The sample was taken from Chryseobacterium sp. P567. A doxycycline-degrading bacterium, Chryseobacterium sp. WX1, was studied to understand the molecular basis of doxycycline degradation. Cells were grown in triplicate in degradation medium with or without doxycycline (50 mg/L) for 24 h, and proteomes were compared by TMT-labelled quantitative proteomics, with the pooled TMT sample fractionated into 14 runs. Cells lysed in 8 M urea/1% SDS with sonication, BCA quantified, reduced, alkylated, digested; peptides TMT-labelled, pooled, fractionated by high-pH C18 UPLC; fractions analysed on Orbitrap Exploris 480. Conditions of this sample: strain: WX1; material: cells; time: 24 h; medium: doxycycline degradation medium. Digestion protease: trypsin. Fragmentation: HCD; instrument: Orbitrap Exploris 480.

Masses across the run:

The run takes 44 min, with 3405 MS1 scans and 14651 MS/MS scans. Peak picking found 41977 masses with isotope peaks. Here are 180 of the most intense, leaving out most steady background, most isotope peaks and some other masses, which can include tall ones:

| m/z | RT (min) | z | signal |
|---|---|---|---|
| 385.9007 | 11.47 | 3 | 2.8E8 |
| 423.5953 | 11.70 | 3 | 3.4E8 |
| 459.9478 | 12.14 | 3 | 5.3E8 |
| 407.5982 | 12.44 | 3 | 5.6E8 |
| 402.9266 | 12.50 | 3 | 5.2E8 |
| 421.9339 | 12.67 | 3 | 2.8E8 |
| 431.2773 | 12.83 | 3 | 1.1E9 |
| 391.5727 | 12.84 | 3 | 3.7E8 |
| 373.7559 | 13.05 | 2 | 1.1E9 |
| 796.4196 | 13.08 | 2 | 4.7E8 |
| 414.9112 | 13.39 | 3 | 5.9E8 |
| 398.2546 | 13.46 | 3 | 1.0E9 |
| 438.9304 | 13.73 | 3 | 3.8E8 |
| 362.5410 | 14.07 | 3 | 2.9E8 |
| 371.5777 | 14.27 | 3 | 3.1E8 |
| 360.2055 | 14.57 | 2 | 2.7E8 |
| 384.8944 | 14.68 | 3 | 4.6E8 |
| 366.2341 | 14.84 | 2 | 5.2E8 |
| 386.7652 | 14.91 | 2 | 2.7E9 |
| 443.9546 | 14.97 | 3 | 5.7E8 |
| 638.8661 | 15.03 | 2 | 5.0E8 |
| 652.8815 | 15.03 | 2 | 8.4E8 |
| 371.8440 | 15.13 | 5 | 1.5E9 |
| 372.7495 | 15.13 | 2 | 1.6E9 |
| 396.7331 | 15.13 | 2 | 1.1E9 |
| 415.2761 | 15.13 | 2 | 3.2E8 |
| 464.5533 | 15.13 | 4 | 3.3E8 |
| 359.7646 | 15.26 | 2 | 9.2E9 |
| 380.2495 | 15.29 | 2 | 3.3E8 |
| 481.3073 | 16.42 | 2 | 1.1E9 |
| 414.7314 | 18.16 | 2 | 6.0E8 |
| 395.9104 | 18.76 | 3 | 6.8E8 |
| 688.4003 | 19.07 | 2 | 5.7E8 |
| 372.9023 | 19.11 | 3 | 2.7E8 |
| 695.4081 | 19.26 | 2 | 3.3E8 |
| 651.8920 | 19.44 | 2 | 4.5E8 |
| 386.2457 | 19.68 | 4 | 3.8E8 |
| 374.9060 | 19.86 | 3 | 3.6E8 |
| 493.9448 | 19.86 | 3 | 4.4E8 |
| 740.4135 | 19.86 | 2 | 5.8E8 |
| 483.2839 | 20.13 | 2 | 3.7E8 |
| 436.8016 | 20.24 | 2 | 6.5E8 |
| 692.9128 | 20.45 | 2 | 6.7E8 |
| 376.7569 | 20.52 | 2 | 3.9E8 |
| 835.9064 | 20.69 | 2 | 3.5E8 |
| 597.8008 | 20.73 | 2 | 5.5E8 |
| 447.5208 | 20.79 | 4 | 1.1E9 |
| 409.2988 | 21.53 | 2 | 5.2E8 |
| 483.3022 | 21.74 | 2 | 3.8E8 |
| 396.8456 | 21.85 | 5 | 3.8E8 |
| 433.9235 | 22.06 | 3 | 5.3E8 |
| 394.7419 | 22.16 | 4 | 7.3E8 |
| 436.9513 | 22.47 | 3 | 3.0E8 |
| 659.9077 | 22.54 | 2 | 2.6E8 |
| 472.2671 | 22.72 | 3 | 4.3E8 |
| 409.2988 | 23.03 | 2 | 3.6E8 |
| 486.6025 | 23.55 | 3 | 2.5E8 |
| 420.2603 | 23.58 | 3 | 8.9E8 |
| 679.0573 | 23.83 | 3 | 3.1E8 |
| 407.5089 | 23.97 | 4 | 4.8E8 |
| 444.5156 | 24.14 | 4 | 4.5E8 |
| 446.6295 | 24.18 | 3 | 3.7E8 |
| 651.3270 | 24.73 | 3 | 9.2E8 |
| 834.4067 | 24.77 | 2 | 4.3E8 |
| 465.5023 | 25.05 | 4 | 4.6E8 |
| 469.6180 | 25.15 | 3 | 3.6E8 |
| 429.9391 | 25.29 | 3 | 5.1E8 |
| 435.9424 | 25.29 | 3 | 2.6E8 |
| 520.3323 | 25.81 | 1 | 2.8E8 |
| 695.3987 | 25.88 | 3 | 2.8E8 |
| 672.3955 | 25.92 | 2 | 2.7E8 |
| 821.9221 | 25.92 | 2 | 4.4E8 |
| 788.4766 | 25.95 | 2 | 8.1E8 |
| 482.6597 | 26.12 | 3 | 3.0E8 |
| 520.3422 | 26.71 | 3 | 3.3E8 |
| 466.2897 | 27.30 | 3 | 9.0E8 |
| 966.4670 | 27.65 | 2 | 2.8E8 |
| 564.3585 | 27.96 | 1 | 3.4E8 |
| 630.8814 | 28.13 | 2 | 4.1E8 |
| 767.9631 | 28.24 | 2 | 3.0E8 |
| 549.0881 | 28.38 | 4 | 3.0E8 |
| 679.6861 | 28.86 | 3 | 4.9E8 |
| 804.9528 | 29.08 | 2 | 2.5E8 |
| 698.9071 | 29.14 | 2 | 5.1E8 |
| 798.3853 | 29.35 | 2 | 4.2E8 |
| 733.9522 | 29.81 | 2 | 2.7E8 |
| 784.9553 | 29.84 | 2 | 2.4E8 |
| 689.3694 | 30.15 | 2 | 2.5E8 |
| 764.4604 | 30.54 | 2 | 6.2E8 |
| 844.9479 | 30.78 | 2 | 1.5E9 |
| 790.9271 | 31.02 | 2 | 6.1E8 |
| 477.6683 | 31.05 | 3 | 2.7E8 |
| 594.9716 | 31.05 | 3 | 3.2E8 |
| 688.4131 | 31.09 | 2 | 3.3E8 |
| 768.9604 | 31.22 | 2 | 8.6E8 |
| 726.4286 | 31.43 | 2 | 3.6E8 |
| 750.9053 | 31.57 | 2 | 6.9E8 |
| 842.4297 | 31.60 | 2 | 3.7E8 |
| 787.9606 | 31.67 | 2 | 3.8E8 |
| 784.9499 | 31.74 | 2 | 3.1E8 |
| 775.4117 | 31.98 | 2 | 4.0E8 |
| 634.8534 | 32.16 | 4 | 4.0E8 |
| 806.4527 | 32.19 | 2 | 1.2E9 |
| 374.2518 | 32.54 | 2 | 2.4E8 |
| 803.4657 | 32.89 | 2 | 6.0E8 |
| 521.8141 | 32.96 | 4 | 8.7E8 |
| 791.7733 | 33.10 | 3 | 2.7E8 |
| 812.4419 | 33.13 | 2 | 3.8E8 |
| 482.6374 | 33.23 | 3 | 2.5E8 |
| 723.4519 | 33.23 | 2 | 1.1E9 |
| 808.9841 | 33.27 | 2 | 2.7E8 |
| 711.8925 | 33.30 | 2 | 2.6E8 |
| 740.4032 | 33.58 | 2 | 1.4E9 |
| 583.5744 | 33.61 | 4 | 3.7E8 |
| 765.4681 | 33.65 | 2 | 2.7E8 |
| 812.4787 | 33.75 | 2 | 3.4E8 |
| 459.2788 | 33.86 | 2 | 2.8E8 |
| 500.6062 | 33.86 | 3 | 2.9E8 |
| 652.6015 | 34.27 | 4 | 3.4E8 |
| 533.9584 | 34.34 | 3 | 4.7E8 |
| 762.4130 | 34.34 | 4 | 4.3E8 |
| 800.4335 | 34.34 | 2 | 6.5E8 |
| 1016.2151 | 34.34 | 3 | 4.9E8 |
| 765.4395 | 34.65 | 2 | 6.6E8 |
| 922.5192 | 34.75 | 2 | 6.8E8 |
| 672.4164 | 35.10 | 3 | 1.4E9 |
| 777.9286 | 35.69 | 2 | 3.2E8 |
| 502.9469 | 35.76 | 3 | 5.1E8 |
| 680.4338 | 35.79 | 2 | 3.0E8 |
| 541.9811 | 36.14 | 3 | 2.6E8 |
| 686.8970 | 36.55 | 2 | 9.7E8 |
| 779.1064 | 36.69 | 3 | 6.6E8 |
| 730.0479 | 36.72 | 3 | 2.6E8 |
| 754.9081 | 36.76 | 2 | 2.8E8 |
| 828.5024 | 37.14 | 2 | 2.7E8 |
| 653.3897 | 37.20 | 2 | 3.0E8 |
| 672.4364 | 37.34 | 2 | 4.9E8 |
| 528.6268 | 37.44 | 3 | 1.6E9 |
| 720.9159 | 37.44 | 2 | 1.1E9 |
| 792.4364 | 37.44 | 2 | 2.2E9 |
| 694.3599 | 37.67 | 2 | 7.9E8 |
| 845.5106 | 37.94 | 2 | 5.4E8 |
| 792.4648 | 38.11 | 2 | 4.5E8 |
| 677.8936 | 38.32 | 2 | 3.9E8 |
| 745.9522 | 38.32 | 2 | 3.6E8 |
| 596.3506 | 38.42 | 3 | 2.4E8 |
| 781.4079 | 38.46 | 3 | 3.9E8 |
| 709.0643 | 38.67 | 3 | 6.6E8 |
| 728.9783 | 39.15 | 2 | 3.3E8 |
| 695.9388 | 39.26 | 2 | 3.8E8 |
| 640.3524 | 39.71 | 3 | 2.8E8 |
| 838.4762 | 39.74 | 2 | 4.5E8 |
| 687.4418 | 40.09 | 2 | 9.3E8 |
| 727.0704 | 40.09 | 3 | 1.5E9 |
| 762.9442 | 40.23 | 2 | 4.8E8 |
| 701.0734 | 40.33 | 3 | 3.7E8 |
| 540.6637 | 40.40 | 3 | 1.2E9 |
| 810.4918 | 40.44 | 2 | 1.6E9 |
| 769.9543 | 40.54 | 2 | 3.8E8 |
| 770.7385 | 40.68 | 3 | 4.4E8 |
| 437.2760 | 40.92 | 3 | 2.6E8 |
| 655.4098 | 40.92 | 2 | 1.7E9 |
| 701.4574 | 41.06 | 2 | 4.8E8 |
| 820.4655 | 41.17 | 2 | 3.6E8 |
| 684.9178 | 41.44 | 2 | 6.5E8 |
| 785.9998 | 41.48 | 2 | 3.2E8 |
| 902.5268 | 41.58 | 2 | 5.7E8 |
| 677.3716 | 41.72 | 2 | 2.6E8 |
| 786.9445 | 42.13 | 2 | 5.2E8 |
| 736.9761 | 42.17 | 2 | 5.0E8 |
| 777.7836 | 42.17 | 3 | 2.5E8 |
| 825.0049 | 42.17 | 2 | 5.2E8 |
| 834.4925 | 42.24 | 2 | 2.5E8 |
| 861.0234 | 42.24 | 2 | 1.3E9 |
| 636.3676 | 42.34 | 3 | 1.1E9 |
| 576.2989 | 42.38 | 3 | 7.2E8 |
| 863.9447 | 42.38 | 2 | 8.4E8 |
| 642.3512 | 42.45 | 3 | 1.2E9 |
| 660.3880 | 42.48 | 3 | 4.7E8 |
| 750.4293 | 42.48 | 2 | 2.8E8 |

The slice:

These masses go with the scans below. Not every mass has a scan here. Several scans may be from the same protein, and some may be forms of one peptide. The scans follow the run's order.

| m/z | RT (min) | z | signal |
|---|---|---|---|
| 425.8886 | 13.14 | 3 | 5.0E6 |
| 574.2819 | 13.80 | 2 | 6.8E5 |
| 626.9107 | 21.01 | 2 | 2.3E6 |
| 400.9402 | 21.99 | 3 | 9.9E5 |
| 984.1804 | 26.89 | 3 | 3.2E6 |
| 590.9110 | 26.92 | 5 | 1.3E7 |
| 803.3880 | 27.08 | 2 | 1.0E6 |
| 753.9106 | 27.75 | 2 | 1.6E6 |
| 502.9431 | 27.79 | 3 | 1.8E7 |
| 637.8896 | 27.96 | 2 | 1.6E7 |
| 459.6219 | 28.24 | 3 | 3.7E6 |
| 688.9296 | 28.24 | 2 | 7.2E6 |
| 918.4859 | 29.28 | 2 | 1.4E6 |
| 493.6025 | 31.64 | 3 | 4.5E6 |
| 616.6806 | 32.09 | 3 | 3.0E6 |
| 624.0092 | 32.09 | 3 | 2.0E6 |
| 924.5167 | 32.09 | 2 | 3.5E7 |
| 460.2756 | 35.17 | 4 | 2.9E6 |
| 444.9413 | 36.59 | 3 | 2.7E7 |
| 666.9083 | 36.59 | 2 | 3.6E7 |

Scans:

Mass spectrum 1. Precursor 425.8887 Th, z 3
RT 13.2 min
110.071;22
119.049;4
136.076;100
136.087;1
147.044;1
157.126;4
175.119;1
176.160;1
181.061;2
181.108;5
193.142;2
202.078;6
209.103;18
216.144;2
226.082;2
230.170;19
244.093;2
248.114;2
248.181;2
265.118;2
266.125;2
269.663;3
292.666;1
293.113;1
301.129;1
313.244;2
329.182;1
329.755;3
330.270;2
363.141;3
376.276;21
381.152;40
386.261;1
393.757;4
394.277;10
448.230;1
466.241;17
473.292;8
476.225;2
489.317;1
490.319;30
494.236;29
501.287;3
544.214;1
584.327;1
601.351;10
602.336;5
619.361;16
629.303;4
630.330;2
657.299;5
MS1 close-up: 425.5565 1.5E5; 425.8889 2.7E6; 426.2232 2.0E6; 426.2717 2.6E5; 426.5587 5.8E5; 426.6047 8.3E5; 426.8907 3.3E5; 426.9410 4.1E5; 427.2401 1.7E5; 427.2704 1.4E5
Marked peaks:
ion	m/z
y1 +K(+229.16)	376.276
y2 +N	490.319
y3 +E	619.361
b2 +HA	209.103
b3 +G	266.125
b4 +D	381.152
b5 +I	494.236
b6 +Y	657.299
y2-NH3	473.292
y3-H2O	601.351
y3-NH3	602.336
b3-H2O	248.114
b4-H2O	363.141
b5-H2O	476.225
a2	181.108
a5	466.241
a6	629.303
internal EN-H2O	226.082
internal EN	244.093
internal YE-CO	265.118
internal YE	293.113
immonium H	110.071
immonium Y	136.076
intact tag	230.170
Peptide: HAGDIYENK(+229.16)
Confidence: 99%
Protein: Polyprenyl synthetase family protein (EU348_16945, A0A411DR19, Chryseobacterium indologenes)

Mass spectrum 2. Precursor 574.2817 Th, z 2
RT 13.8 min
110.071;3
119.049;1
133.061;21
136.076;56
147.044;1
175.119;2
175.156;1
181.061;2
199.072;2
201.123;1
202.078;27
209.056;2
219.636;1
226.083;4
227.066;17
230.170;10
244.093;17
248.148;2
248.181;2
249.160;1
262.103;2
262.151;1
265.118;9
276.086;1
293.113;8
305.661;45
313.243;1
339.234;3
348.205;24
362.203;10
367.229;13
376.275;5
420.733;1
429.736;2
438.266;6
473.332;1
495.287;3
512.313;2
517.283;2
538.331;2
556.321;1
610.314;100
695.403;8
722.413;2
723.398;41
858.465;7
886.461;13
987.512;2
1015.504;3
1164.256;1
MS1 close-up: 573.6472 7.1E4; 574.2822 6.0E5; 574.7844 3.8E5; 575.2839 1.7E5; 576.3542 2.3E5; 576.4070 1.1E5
Marked peaks:
ion	m/z
y1 +N	133.061
y2 +E	262.103
b1 +(+229.16)-H	367.229
b2 +A	438.266
b3 +G	495.287
b4 +D	610.314
b4^2	305.661
b5 +I	723.398
b5^2	362.203
b6 +Y	886.461
b7 +E	1015.504
y2-H2O	244.093
a1	339.234
a5	695.403
a6	858.465
a7	987.512
internal YE-CO	265.118
internal YE	293.113
immonium H	110.071
immonium Y	136.076
intact tag	230.170
Peptide: (+229.16)-HAGDIYEN
Confidence: 99%
Protein: Polyprenyl synthetase family protein (EU348_16945, A0A411DR19, Chryseobacterium indologenes)

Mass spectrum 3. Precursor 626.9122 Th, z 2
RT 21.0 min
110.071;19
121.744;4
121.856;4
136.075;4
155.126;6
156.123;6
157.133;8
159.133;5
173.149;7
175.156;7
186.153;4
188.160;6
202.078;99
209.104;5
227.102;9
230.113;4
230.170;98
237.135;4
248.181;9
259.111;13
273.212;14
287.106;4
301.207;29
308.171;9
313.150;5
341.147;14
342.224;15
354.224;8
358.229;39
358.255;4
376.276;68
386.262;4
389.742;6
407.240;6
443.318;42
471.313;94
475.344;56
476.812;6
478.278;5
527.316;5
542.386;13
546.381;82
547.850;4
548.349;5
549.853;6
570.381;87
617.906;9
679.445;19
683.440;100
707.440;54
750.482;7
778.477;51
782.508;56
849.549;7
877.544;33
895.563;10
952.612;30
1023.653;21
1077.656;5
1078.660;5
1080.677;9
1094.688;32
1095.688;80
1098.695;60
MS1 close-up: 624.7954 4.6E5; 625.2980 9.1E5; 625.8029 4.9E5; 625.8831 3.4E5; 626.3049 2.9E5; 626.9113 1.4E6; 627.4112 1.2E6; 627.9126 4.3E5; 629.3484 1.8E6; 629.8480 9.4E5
Marked peaks:
ion	m/z
y1 +K(+229.16)	376.276
y2 +V	475.344
y3 +A	546.381
y4 +H	683.440
y4^2	342.224
y5 +V	782.508
y7 +GI	952.612
y7^2	476.812
b1 +(+229.16)-A	301.207
b2 +G	358.229
b3 +I	471.313
b4 +V	570.381
b5 +H	707.440
b5^2	354.224
b6 +A	778.477
b6^2	389.742
b7 +V	877.544
a1	273.212
a3	443.318
a4	542.386
a5	679.445
a6	750.482
a7	849.549
precursor-H2O^2	617.906
internal HA	209.104
internal VH	237.135
internal VHA	308.171
internal GIVH	407.240
immonium H	110.071
intact tag	230.170
Peptide: (+229.16)-AGIVHAVK(+229.16)
Confidence: 99%
Protein: Prephenate dehydrogenase (EU348_16175, A0A411DQI7, Chryseobacterium indologenes)

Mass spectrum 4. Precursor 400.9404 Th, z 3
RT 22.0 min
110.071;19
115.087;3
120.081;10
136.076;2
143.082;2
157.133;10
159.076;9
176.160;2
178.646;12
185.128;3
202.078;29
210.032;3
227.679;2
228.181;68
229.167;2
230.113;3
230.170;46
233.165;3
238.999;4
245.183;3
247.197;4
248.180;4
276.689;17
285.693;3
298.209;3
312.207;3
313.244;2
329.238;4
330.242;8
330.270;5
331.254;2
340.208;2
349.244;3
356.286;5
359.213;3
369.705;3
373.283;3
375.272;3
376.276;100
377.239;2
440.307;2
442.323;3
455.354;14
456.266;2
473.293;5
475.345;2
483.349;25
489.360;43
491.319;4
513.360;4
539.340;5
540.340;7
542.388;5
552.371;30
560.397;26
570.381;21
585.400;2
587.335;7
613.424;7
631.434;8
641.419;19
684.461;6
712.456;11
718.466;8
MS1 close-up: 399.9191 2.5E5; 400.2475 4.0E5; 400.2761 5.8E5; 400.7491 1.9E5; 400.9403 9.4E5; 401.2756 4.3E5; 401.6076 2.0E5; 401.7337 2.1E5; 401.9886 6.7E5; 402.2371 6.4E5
Marked peaks:
ion	m/z
y1 +K(+229.16)	376.276
y2 +I	489.360
y2^2	245.183
y3 +A	560.397
y4 +A	631.434
b3 +(+229.16)-LNL	570.381
b4 +A	641.419
b5 +A	712.456
y4-H2O	613.424
b3-H2O	552.371
a3	542.388
a5	684.461
intact tag	230.170
Peptide: (+229.16)-LNLAAIK(+229.16)
Confidence: 50%
Protein: Uncharacterized protein (AOB46_10605, A0A0N0ZWT9, Chryseobacterium indologenes), if the peptide is right

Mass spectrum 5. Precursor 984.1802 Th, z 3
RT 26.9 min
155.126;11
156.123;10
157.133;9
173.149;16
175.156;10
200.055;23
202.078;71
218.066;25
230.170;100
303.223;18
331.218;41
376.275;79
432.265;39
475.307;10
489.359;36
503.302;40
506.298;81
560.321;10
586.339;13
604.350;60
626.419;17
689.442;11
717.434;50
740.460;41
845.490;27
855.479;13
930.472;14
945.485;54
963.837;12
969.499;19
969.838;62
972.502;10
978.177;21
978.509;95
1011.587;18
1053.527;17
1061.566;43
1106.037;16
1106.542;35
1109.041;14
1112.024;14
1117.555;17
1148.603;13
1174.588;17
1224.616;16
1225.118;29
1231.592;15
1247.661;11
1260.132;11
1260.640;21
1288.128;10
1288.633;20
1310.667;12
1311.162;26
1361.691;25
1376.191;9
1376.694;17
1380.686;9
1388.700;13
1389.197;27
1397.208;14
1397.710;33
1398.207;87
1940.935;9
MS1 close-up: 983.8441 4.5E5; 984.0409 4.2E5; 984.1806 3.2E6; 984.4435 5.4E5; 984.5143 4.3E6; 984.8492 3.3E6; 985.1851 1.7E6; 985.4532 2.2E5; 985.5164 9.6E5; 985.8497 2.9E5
Marked peaks:
ion	m/z
y1 +K(+229.16)	376.275
y2 +L	489.359
y3 +H	626.419
y4 +N	740.460
y5 +D	855.479
y6 +R	1011.587
y6^2	506.298
y14^2	945.485
y16^2 +TD	1053.527
y17^2 +Q	1117.555
y19^2 +TI	1224.616
y20^2 +A	1260.132
y21^2 +T	1310.667
b1 +(+229.16)-T	331.218
b2 +T	432.265
b3 +A	503.302
b4 +T	604.350
b5 +I	717.434
b6 +Q	845.490
b8 +TD	1061.566
b9 +S	1148.603
b10 +V	1247.661
b18^2	1106.037
b20^2 +NH	1231.592
b21^2 +L	1288.128
y17-NH3^2	1109.041
b4-H2O	586.339
a1	303.223
a3	475.307
a5	689.442
precursor-H2O^3	978.177
precursor-NH3^3	978.509
intact tag	230.170
b18^2 isotope	1106.542
y19^2 isotope	1225.118
y20^2 isotope	1260.640
b21^2 isotope	1288.633
y21^2 isotope	1311.162
Peptide: (+229.16)-TTATIQTDSVFTNNTDRDNHLK(+229.16)
Confidence: 99%
Protein: Polyisoprenoid-binding protein (EU348_13905, A0A411DPE3, Chryseobacterium indologenes)

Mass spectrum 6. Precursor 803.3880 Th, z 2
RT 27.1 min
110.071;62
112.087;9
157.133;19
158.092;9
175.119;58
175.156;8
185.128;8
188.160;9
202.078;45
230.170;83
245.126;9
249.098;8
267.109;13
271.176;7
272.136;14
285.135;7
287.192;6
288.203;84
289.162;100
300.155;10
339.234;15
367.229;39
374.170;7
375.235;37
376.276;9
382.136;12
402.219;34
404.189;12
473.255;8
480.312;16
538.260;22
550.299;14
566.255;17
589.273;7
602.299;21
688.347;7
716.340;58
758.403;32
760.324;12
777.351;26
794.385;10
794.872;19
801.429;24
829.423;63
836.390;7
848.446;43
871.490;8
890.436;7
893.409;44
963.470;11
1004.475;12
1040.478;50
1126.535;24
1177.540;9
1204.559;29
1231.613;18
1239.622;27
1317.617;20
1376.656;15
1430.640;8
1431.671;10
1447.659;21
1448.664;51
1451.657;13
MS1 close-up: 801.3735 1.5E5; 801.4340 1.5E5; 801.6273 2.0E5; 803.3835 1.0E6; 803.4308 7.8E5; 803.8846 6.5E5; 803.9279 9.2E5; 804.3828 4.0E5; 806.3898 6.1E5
Marked peaks:
ion	m/z
y1 +R	175.119
y2 +N	289.162
y3 +D	404.189
y6 +PFE	777.351
y7 +L	890.436
y8 +N	1004.475
y10 +AE	1204.559
b1 +(+229.16)-G	287.192
b2 +D	402.219
b3 +A	473.255
b4 +E	602.299
b5 +N	716.340
b6 +L	829.423
b10	1317.617
y1-NH3	158.092
y2-NH3	272.136
y6-NH3	760.324
a5	688.347
a6	801.429
precursor-H2O^2	794.385
precursor-NH3^2	794.872
internal PFE	374.170
immonium R-NH3	112.087
intact tag	230.170
Peptide: (+229.16)-GDAENLPFEDNR
Confidence: 99%
Protein: Demethylmenaquinone methyltransferase (menG, A0A0N0IXK3, Chryseobacterium indologenes)

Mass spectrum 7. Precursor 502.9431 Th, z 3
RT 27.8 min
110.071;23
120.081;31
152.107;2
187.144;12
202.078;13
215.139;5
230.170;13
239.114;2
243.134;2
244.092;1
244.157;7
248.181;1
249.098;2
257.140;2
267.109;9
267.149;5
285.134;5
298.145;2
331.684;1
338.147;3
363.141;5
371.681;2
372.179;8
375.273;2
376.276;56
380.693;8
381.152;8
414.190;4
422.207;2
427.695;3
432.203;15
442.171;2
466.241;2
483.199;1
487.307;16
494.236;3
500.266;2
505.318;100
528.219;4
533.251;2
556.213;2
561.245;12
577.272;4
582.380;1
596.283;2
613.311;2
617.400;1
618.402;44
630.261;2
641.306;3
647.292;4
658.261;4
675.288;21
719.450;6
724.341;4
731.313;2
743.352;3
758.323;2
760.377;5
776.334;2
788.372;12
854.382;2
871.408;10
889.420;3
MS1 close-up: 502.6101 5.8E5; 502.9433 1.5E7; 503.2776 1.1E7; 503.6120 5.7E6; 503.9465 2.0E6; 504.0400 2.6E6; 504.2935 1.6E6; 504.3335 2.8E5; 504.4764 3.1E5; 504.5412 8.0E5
Marked peaks:
ion	m/z
y1 +K(+229.16)	376.276
y2 +E	505.318
y3 +I	618.402
y4 +T	719.450
b3 +FFH	432.203
b4 +E	561.245
b5 +N	675.288
b5^2	338.147
b6 +L	788.372
b7 +T	889.420
y2-H2O	487.307
y2-H2O^2	244.157
b3-H2O	414.190
b5-NH3	658.261
b7-H2O	871.408
a2	267.149
a4	533.251
a5	647.292
a6	760.377
internal LT-CO	187.144
internal LT	215.139
internal HE-CO	239.114
internal IE	243.134
internal EN	244.092
internal HE-H2O	249.098
internal FH-CO	257.140
internal HE	267.109
internal FH	285.134
internal HEN-H2O	363.141
internal HEN	381.152
internal HENL	494.236
internal FHEN	528.219
immonium H	110.071
immonium F	120.081
intact tag	230.170
Peptide: FFHENLTIEK(+229.16)
Confidence: 99%
Protein: NAD(P)H-dependent oxidoreductase subunit E (EU348_14195, A0A411DPP5, Chryseobacterium indologenes)

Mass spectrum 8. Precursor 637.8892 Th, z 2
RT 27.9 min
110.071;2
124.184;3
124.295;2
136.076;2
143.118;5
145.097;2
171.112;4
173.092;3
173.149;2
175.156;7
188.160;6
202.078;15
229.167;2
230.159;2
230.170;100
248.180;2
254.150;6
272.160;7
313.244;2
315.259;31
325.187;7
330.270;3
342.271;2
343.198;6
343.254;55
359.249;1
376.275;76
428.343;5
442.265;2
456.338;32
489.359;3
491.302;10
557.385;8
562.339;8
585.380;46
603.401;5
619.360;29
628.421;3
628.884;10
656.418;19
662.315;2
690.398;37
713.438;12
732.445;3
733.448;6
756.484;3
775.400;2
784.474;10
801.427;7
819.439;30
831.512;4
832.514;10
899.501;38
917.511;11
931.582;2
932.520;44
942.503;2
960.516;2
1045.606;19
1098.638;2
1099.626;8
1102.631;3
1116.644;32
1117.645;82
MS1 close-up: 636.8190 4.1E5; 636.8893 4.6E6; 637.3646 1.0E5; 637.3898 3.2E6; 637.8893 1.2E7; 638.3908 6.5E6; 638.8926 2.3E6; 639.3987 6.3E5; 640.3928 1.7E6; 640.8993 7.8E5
Marked peaks:
ion	m/z
y1 +K(+229.16)	376.275
y2 +D	491.302
y3 +A	562.339
y4 +G	619.360
y5 +A	690.398
y6 +E	819.439
y7 +L	932.520
b1 +(+229.16)-L	343.254
b2 +L	456.338
b3 +E	585.380
b4 +A	656.418
b5 +G	713.438
b6 +A	784.474
b7 +D	899.501
y1-NH3	359.249
y6-H2O	801.427
a1	315.259
a2	428.343
a3	557.385
a4	628.421
a6	756.484
precursor-H2O^2	628.884
intact tag	230.170
Peptide: (+229.16)-LLEAGADK(+229.16)
Confidence: 99%
Protein: Imidazole glycerol phosphate synthase subunit HisF (hisF, A0ABM8K2E7, Chryseobacterium gambrini)

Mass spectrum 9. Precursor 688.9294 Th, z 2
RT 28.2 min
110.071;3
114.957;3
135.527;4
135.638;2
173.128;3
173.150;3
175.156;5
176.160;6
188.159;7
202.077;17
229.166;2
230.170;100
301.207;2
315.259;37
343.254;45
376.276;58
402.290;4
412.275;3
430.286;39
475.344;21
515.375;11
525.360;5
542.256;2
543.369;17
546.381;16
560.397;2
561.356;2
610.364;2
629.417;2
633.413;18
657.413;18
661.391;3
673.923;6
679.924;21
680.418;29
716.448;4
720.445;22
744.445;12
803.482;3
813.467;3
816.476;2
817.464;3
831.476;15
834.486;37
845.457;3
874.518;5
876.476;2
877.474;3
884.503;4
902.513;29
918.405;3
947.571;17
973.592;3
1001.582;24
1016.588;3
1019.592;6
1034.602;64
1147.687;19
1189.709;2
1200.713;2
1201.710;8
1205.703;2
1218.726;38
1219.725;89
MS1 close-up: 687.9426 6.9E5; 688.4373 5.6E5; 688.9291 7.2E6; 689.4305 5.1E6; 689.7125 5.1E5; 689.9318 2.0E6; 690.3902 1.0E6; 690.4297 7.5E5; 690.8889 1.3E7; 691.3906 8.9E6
Marked peaks:
ion	m/z
y1 +K(+229.16)	376.276
y2 +V	475.344
y3 +A	546.381
y4 +S	633.413
y5 +S	720.445
y6 +N	834.486
y7 +I	947.571
y8 +S	1034.602
b1 +(+229.16)-I	343.254
b2 +S	430.286
b3 +I	543.369
b4 +N	657.413
b5 +S	744.445
b6 +S	831.476
b7 +A	902.513
b8 +V	1001.582
y6-H2O	816.476
y6-NH3	817.464
y8-H2O	1016.588
b2-H2O	412.275
b3-H2O	525.360
b6-H2O	813.467
b7-H2O	884.503
a1	315.259
a2	402.290
a3	515.375
a4	629.417
a5	716.448
a6	803.482
a7	874.518
a8	973.592
precursor-H2O^2	679.924
precursor-NH3^2	680.418
intact tag	230.170
Peptide: (+229.16)-ISINSSAVK(+229.16)
Confidence: 99%
Protein: Imidazole glycerol phosphate synthase subunit HisF (hisF, A0ABM8K2E7, Chryseobacterium gambrini)

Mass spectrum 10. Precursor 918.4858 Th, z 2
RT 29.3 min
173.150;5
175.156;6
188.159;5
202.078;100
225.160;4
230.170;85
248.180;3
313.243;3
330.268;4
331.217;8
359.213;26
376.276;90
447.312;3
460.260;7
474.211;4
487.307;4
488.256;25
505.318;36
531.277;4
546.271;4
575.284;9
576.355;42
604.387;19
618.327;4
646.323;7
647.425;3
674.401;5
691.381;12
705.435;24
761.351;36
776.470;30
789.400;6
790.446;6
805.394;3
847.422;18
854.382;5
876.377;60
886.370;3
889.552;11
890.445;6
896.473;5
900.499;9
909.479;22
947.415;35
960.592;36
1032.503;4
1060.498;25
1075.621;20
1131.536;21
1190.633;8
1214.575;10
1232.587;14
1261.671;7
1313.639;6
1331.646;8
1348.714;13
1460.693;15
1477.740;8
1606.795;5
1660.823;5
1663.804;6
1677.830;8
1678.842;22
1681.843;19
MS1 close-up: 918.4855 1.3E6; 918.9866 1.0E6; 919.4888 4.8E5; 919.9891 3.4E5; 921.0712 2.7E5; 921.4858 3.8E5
Marked peaks:
ion	m/z
y1 +K(+229.16)	376.276
y2 +E	505.318
y3 +V	604.387
y4 +T	705.435
y5 +A	776.470
y6 +L	889.552
y7 +A	960.592
y8 +D	1075.621
y10 +AD	1261.671
y11 +S	1348.714
b1 +(+229.16)-E	359.213
b2 +E	488.256
b3 +S	575.284
b4 +A	646.323
b5 +D	761.351
b6 +D	876.377
b7 +A	947.415
b8 +L	1060.498
b9 +A	1131.536
b10 +T	1232.587
b11 +V	1331.646
b12 +E	1460.693
y2-H2O	487.307
b10-H2O	1214.575
b11-H2O	1313.639
a1	331.217
a2	460.260
a4	618.327
a8	1032.503
precursor-H2O^2	909.479
intact tag	230.170
Peptide: (+229.16)-EESADDALATVEK(+229.16)
Confidence: 99%
Protein: Prephenate dehydrogenase (EU348_16175, A0A411DQI7, Chryseobacterium indologenes)

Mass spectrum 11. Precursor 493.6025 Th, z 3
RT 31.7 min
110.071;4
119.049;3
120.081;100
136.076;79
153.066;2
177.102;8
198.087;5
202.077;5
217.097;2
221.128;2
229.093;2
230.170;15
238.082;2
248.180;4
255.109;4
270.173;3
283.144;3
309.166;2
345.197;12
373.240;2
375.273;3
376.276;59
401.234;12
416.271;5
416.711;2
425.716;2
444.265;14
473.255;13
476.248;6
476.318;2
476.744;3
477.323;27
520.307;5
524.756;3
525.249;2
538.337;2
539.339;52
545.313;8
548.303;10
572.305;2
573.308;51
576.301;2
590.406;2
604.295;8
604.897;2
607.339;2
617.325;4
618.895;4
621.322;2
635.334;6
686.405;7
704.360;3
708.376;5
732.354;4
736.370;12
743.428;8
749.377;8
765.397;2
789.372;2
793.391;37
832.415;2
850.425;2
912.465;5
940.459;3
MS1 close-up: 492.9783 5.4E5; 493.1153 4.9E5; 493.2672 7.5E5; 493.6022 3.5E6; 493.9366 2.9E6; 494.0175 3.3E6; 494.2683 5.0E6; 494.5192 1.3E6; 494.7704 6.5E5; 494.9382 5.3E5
Marked peaks:
ion	m/z
y1 +K(+229.16)	376.276
y2 +Y	539.339
y2^2	270.173
y3 +F	686.405
y4 +G	743.428
b1 +(+229.16)-D	345.197
b2 +V	444.265
b3 +E	573.308
b4 +Y	736.370
b5 +G	793.391
b6 +F	940.459
a2	416.271
a3	545.313
a4	708.376
a5	765.397
a6	912.465
immonium F	120.081
immonium Y	136.076
intact tag	230.170
Peptide: (+229.16)-DVEYGFYK(+229.16)
Confidence: 99%
Protein: T9SS type A sorting domain-containing protein (EU348_20180, A0A411DSR9, Chryseobacterium indologenes)

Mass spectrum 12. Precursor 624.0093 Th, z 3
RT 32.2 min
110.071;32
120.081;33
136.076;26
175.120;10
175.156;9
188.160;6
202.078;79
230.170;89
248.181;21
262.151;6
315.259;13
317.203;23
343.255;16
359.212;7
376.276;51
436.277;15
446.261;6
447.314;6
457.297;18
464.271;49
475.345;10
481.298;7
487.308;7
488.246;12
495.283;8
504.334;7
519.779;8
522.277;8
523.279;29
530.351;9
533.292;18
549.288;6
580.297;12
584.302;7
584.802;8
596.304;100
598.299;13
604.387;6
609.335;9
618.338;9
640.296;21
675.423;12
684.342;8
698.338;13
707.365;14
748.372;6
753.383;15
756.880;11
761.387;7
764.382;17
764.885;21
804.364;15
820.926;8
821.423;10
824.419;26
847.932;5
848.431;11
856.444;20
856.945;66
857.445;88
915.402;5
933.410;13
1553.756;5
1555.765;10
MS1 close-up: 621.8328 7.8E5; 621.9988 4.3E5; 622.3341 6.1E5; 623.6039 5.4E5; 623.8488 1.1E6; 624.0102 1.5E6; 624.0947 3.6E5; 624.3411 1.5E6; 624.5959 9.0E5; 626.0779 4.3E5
Marked peaks:
ion	m/z
y1 +K(+229.16)	376.276
y2 +V	475.345
y3 +E	604.387
y4 +A	675.423
y11^2	707.365
y12^2 +N	764.382
b1 +(+229.16)-I	343.255
b2 +N	457.297
a1	315.259
precursor-NH3^3	618.338
immonium F	120.081
intact tag	230.170
y12^2 isotope	764.885
Peptide: (+229.16)-INPNTAGFEAEVK(+229.16) and a sodium ion in place of a proton (+21.982 Da), position not fixed by the fragments
Confidence: 65%
Protein: M penetrans family 1 protein (EG352_16330, A0AAD1DXD3, Chryseobacterium indologenes), if the peptide is right

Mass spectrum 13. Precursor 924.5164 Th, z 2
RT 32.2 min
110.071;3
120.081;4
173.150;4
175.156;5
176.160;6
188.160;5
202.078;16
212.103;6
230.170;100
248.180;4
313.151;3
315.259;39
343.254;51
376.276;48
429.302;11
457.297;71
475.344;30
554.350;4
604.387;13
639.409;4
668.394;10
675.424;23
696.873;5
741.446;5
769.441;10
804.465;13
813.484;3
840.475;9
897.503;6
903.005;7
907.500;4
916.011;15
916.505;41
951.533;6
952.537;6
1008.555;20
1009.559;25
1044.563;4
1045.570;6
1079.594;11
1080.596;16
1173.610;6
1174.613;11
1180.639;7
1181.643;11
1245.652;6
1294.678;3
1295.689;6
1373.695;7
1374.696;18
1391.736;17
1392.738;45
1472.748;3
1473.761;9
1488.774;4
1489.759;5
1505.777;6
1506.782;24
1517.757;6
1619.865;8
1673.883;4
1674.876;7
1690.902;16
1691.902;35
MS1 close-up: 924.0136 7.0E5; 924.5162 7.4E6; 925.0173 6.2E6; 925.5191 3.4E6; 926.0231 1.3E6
Marked peaks:
ion	m/z
y1 +K(+229.16)	376.276
y2 +V	475.344
y3 +E	604.387
y4 +A	675.424
y5 +E	804.465
y6 +F	951.533
y7 +G	1008.555
y8 +A	1079.594
y9 +T	1180.639
y10 +N	1294.678
y11 +P	1391.736
y12 +N	1505.777
b1 +(+229.16)-I	343.254
b2 +N	457.297
b3 +P	554.350
b4 +N	668.394
b5 +T	769.441
b6 +A	840.475
b7 +G	897.503
b8 +F	1044.563
b9 +E	1173.610
b11 +AE	1373.695
b12 +V	1472.748
a1	315.259
a2	429.302
a5	741.446
precursor-NH3^2	916.011
internal NP	212.103
internal PNT	313.151
immonium F	120.081
intact tag	230.170
y6 isotope	952.537
y7 isotope	1009.559
Peptide: (+229.16)-INPNTAGFEAEVK(+229.16)
Confidence: 99%
Protein: M penetrans family 1 protein (EG352_16330, A0AAD1DXD3, Chryseobacterium indologenes)

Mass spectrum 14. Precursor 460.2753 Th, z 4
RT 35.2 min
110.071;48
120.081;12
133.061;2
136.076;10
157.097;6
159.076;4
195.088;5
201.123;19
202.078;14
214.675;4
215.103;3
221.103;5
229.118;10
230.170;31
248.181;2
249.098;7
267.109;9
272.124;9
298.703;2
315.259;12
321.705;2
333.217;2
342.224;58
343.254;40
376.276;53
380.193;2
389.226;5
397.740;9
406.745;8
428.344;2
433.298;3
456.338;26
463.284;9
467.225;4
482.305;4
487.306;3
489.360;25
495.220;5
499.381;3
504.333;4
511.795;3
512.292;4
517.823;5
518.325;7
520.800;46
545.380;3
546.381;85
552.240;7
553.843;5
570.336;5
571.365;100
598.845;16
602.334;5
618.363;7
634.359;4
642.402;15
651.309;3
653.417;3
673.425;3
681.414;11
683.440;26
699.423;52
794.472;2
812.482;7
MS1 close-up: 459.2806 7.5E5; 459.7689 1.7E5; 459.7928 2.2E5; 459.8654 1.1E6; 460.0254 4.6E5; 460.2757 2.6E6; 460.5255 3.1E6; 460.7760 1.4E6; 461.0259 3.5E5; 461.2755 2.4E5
Marked peaks:
ion	m/z
y1 +K(+229.16)	376.276
y2 +I	489.360
y3 +G	546.381
y4 +H	683.440
y4^2	342.224
y5 +E	812.482
y5^2	406.745
y6^2 +L	463.284
y7^2 +D	520.800
y8^2 +V	570.336
y9^2 +G	598.845
y10^2 +A	634.359
b1 +(+229.16)-I	343.254
b2 +I	456.338
b3 +D	571.365
b4 +A	642.402
b5 +G	699.423
y5-H2O	794.472
y5-H2O^2	397.740
y7-H2O^2	511.795
y7-NH3^2	512.292
b5-H2O	681.414
a1	315.259
a2	428.344
internal GV	157.097
internal HG	195.088
internal ID-CO	201.123
internal VD	215.103
internal ID	229.118
internal EH-H2O	249.098
internal EH	267.109
internal GVD	272.124
internal LEH	380.193
internal DLEH	495.220
immonium H	110.071
intact tag	230.170
Peptide: (+229.16)-IIDAGVDLEHGIK(+229.16)
Confidence: 99%
Protein: Prephenate dehydrogenase (EU348_16175, A0A411DQI7, Chryseobacterium indologenes)

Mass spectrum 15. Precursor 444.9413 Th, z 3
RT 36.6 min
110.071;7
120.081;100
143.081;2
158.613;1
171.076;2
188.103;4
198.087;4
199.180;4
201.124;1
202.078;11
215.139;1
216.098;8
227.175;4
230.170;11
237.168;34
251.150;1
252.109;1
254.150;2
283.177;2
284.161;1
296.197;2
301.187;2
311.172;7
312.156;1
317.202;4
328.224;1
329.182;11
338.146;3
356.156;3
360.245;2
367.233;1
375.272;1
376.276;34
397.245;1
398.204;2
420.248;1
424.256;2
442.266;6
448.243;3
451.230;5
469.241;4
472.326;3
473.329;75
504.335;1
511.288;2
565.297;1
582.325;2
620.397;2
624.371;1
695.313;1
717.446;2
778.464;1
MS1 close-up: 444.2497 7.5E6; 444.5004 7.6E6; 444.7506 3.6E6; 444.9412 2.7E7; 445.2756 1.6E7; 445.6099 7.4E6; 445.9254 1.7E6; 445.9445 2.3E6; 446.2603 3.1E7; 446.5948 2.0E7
Marked peaks:
ion	m/z
y1 +K(+229.16)	376.276
y2 +P	473.329
y2^2	237.168
y3 +F	620.397
y5 +SA	778.464
b2 +NT	216.098
b3 +I	329.182
b4 +L	442.266
b2-H2O	198.087
b3-H2O	311.172
b3-NH3	312.156
b4-H2O	424.256
b6-H2O	624.371
a2	188.103
a3	301.187
internal IL-CO	199.180
internal LS	201.124
internal TI	215.139
internal IL	227.175
internal TIL	328.224
immonium F	120.081
intact tag	230.170
Peptide: NTILLSAFPK(+229.16)
Confidence: 99%
Protein: M penetrans family 1 protein (EG352_16330, A0AAD1DXD3, Chryseobacterium indologenes)

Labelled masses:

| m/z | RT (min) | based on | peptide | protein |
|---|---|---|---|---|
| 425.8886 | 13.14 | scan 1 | HAGDIYENK(+229.16) | Polyprenyl synthetase family protein (A0A411DR19) |
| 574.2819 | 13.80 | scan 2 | (+229.16)-HAGDIYEN | Polyprenyl synthetase family protein (A0A411DR19) |
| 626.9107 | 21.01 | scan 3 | (+229.16)-AGIVHAVK(+229.16) | Prephenate dehydrogenase (A0A411DQI7) |
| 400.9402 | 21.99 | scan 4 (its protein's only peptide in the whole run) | (+229.16)-LNLAAIK(+229.16) (uncertain) | Uncharacterized protein (A0A0N0ZWT9), if the peptide is right (rests on one peptide) |
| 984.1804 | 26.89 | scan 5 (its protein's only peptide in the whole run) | (+229.16)-TTATIQTDSVFTNNTDRDNHLK(+229.16) | Polyisoprenoid-binding protein (A0A411DPE3) (rests on one peptide) |
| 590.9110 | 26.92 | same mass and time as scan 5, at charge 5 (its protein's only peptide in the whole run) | (+229.16)-TTATIQTDSVFTNNTDRDNHLK(+229.16) | Polyisoprenoid-binding protein (A0A411DPE3) (rests on one peptide) |
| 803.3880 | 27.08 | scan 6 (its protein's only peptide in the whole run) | (+229.16)-GDAENLPFEDNR | menG (rests on one peptide) |
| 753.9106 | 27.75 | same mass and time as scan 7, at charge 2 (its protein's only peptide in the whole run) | FFHENLTIEK(+229.16) | NAD(P)H-dependent oxidoreductase subunit E (A0A411DPP5) (rests on one peptide) |
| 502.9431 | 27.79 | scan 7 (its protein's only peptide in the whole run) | FFHENLTIEK(+229.16) | NAD(P)H-dependent oxidoreductase subunit E (A0A411DPP5) (rests on one peptide) |
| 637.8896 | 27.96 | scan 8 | (+229.16)-LLEAGADK(+229.16) | hisF |
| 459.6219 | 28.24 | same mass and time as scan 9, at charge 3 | (+229.16)-ISINSSAVK(+229.16) | hisF |
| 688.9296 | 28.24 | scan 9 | (+229.16)-ISINSSAVK(+229.16) | hisF |
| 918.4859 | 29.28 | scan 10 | (+229.16)-EESADDALATVEK(+229.16) | Prephenate dehydrogenase (A0A411DQI7) |
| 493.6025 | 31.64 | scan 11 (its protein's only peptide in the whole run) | (+229.16)-DVEYGFYK(+229.16) | T9SS type A sorting domain-containing protein (A0A411DSR9) (rests on one peptide) |
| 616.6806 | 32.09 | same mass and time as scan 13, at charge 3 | (+229.16)-INPNTAGFEAEVK(+229.16) | M penetrans family 1 protein (A0AAD1DXD3) |
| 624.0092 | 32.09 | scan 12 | (+229.16)-INPNTAGFEAEVK(+229.16), carrying a sodium ion in place of a proton (+21.982 Da) at an undetermined site (uncertain) | M penetrans family 1 protein (A0AAD1DXD3), if the peptide is right |
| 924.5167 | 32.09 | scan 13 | (+229.16)-INPNTAGFEAEVK(+229.16) | M penetrans family 1 protein (A0AAD1DXD3) |
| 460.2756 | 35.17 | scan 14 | (+229.16)-IIDAGVDLEHGIK(+229.16) | Prephenate dehydrogenase (A0A411DQI7) |
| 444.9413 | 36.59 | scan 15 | NTILLSAFPK(+229.16) | M penetrans family 1 protein (A0AAD1DXD3) |
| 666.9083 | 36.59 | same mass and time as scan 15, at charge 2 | NTILLSAFPK(+229.16) | M penetrans family 1 protein (A0AAD1DXD3) |

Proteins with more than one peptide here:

- Scans 1 and 2: 2 peptides of Polyprenyl synthetase family protein (EU348_16945, A0A411DR19, Chryseobacterium indologenes). These scans cover residues 225-233 of its 323 residues.
- Scans 3, 10 and 14: 3 peptides of Prephenate dehydrogenase (EU348_16175, A0A411DQI7, Chryseobacterium indologenes). These scans cover residues 46-58, 97-104 and 145-157 of its 280 residues.
- Scans 8 and 9: 2 peptides of Imidazole glycerol phosphate synthase subunit HisF (hisF, A0ABM8K2E7, Chryseobacterium gambrini). These scans cover residues 92-108 of its 250 residues.
- Scans 13 and 15: 2 peptides of M penetrans family 1 protein (EG352_16330, A0AAD1DXD3, Chryseobacterium indologenes). These scans cover residues 65-77 and 126-135 of its 164 residues. Scan 12 may belong here too.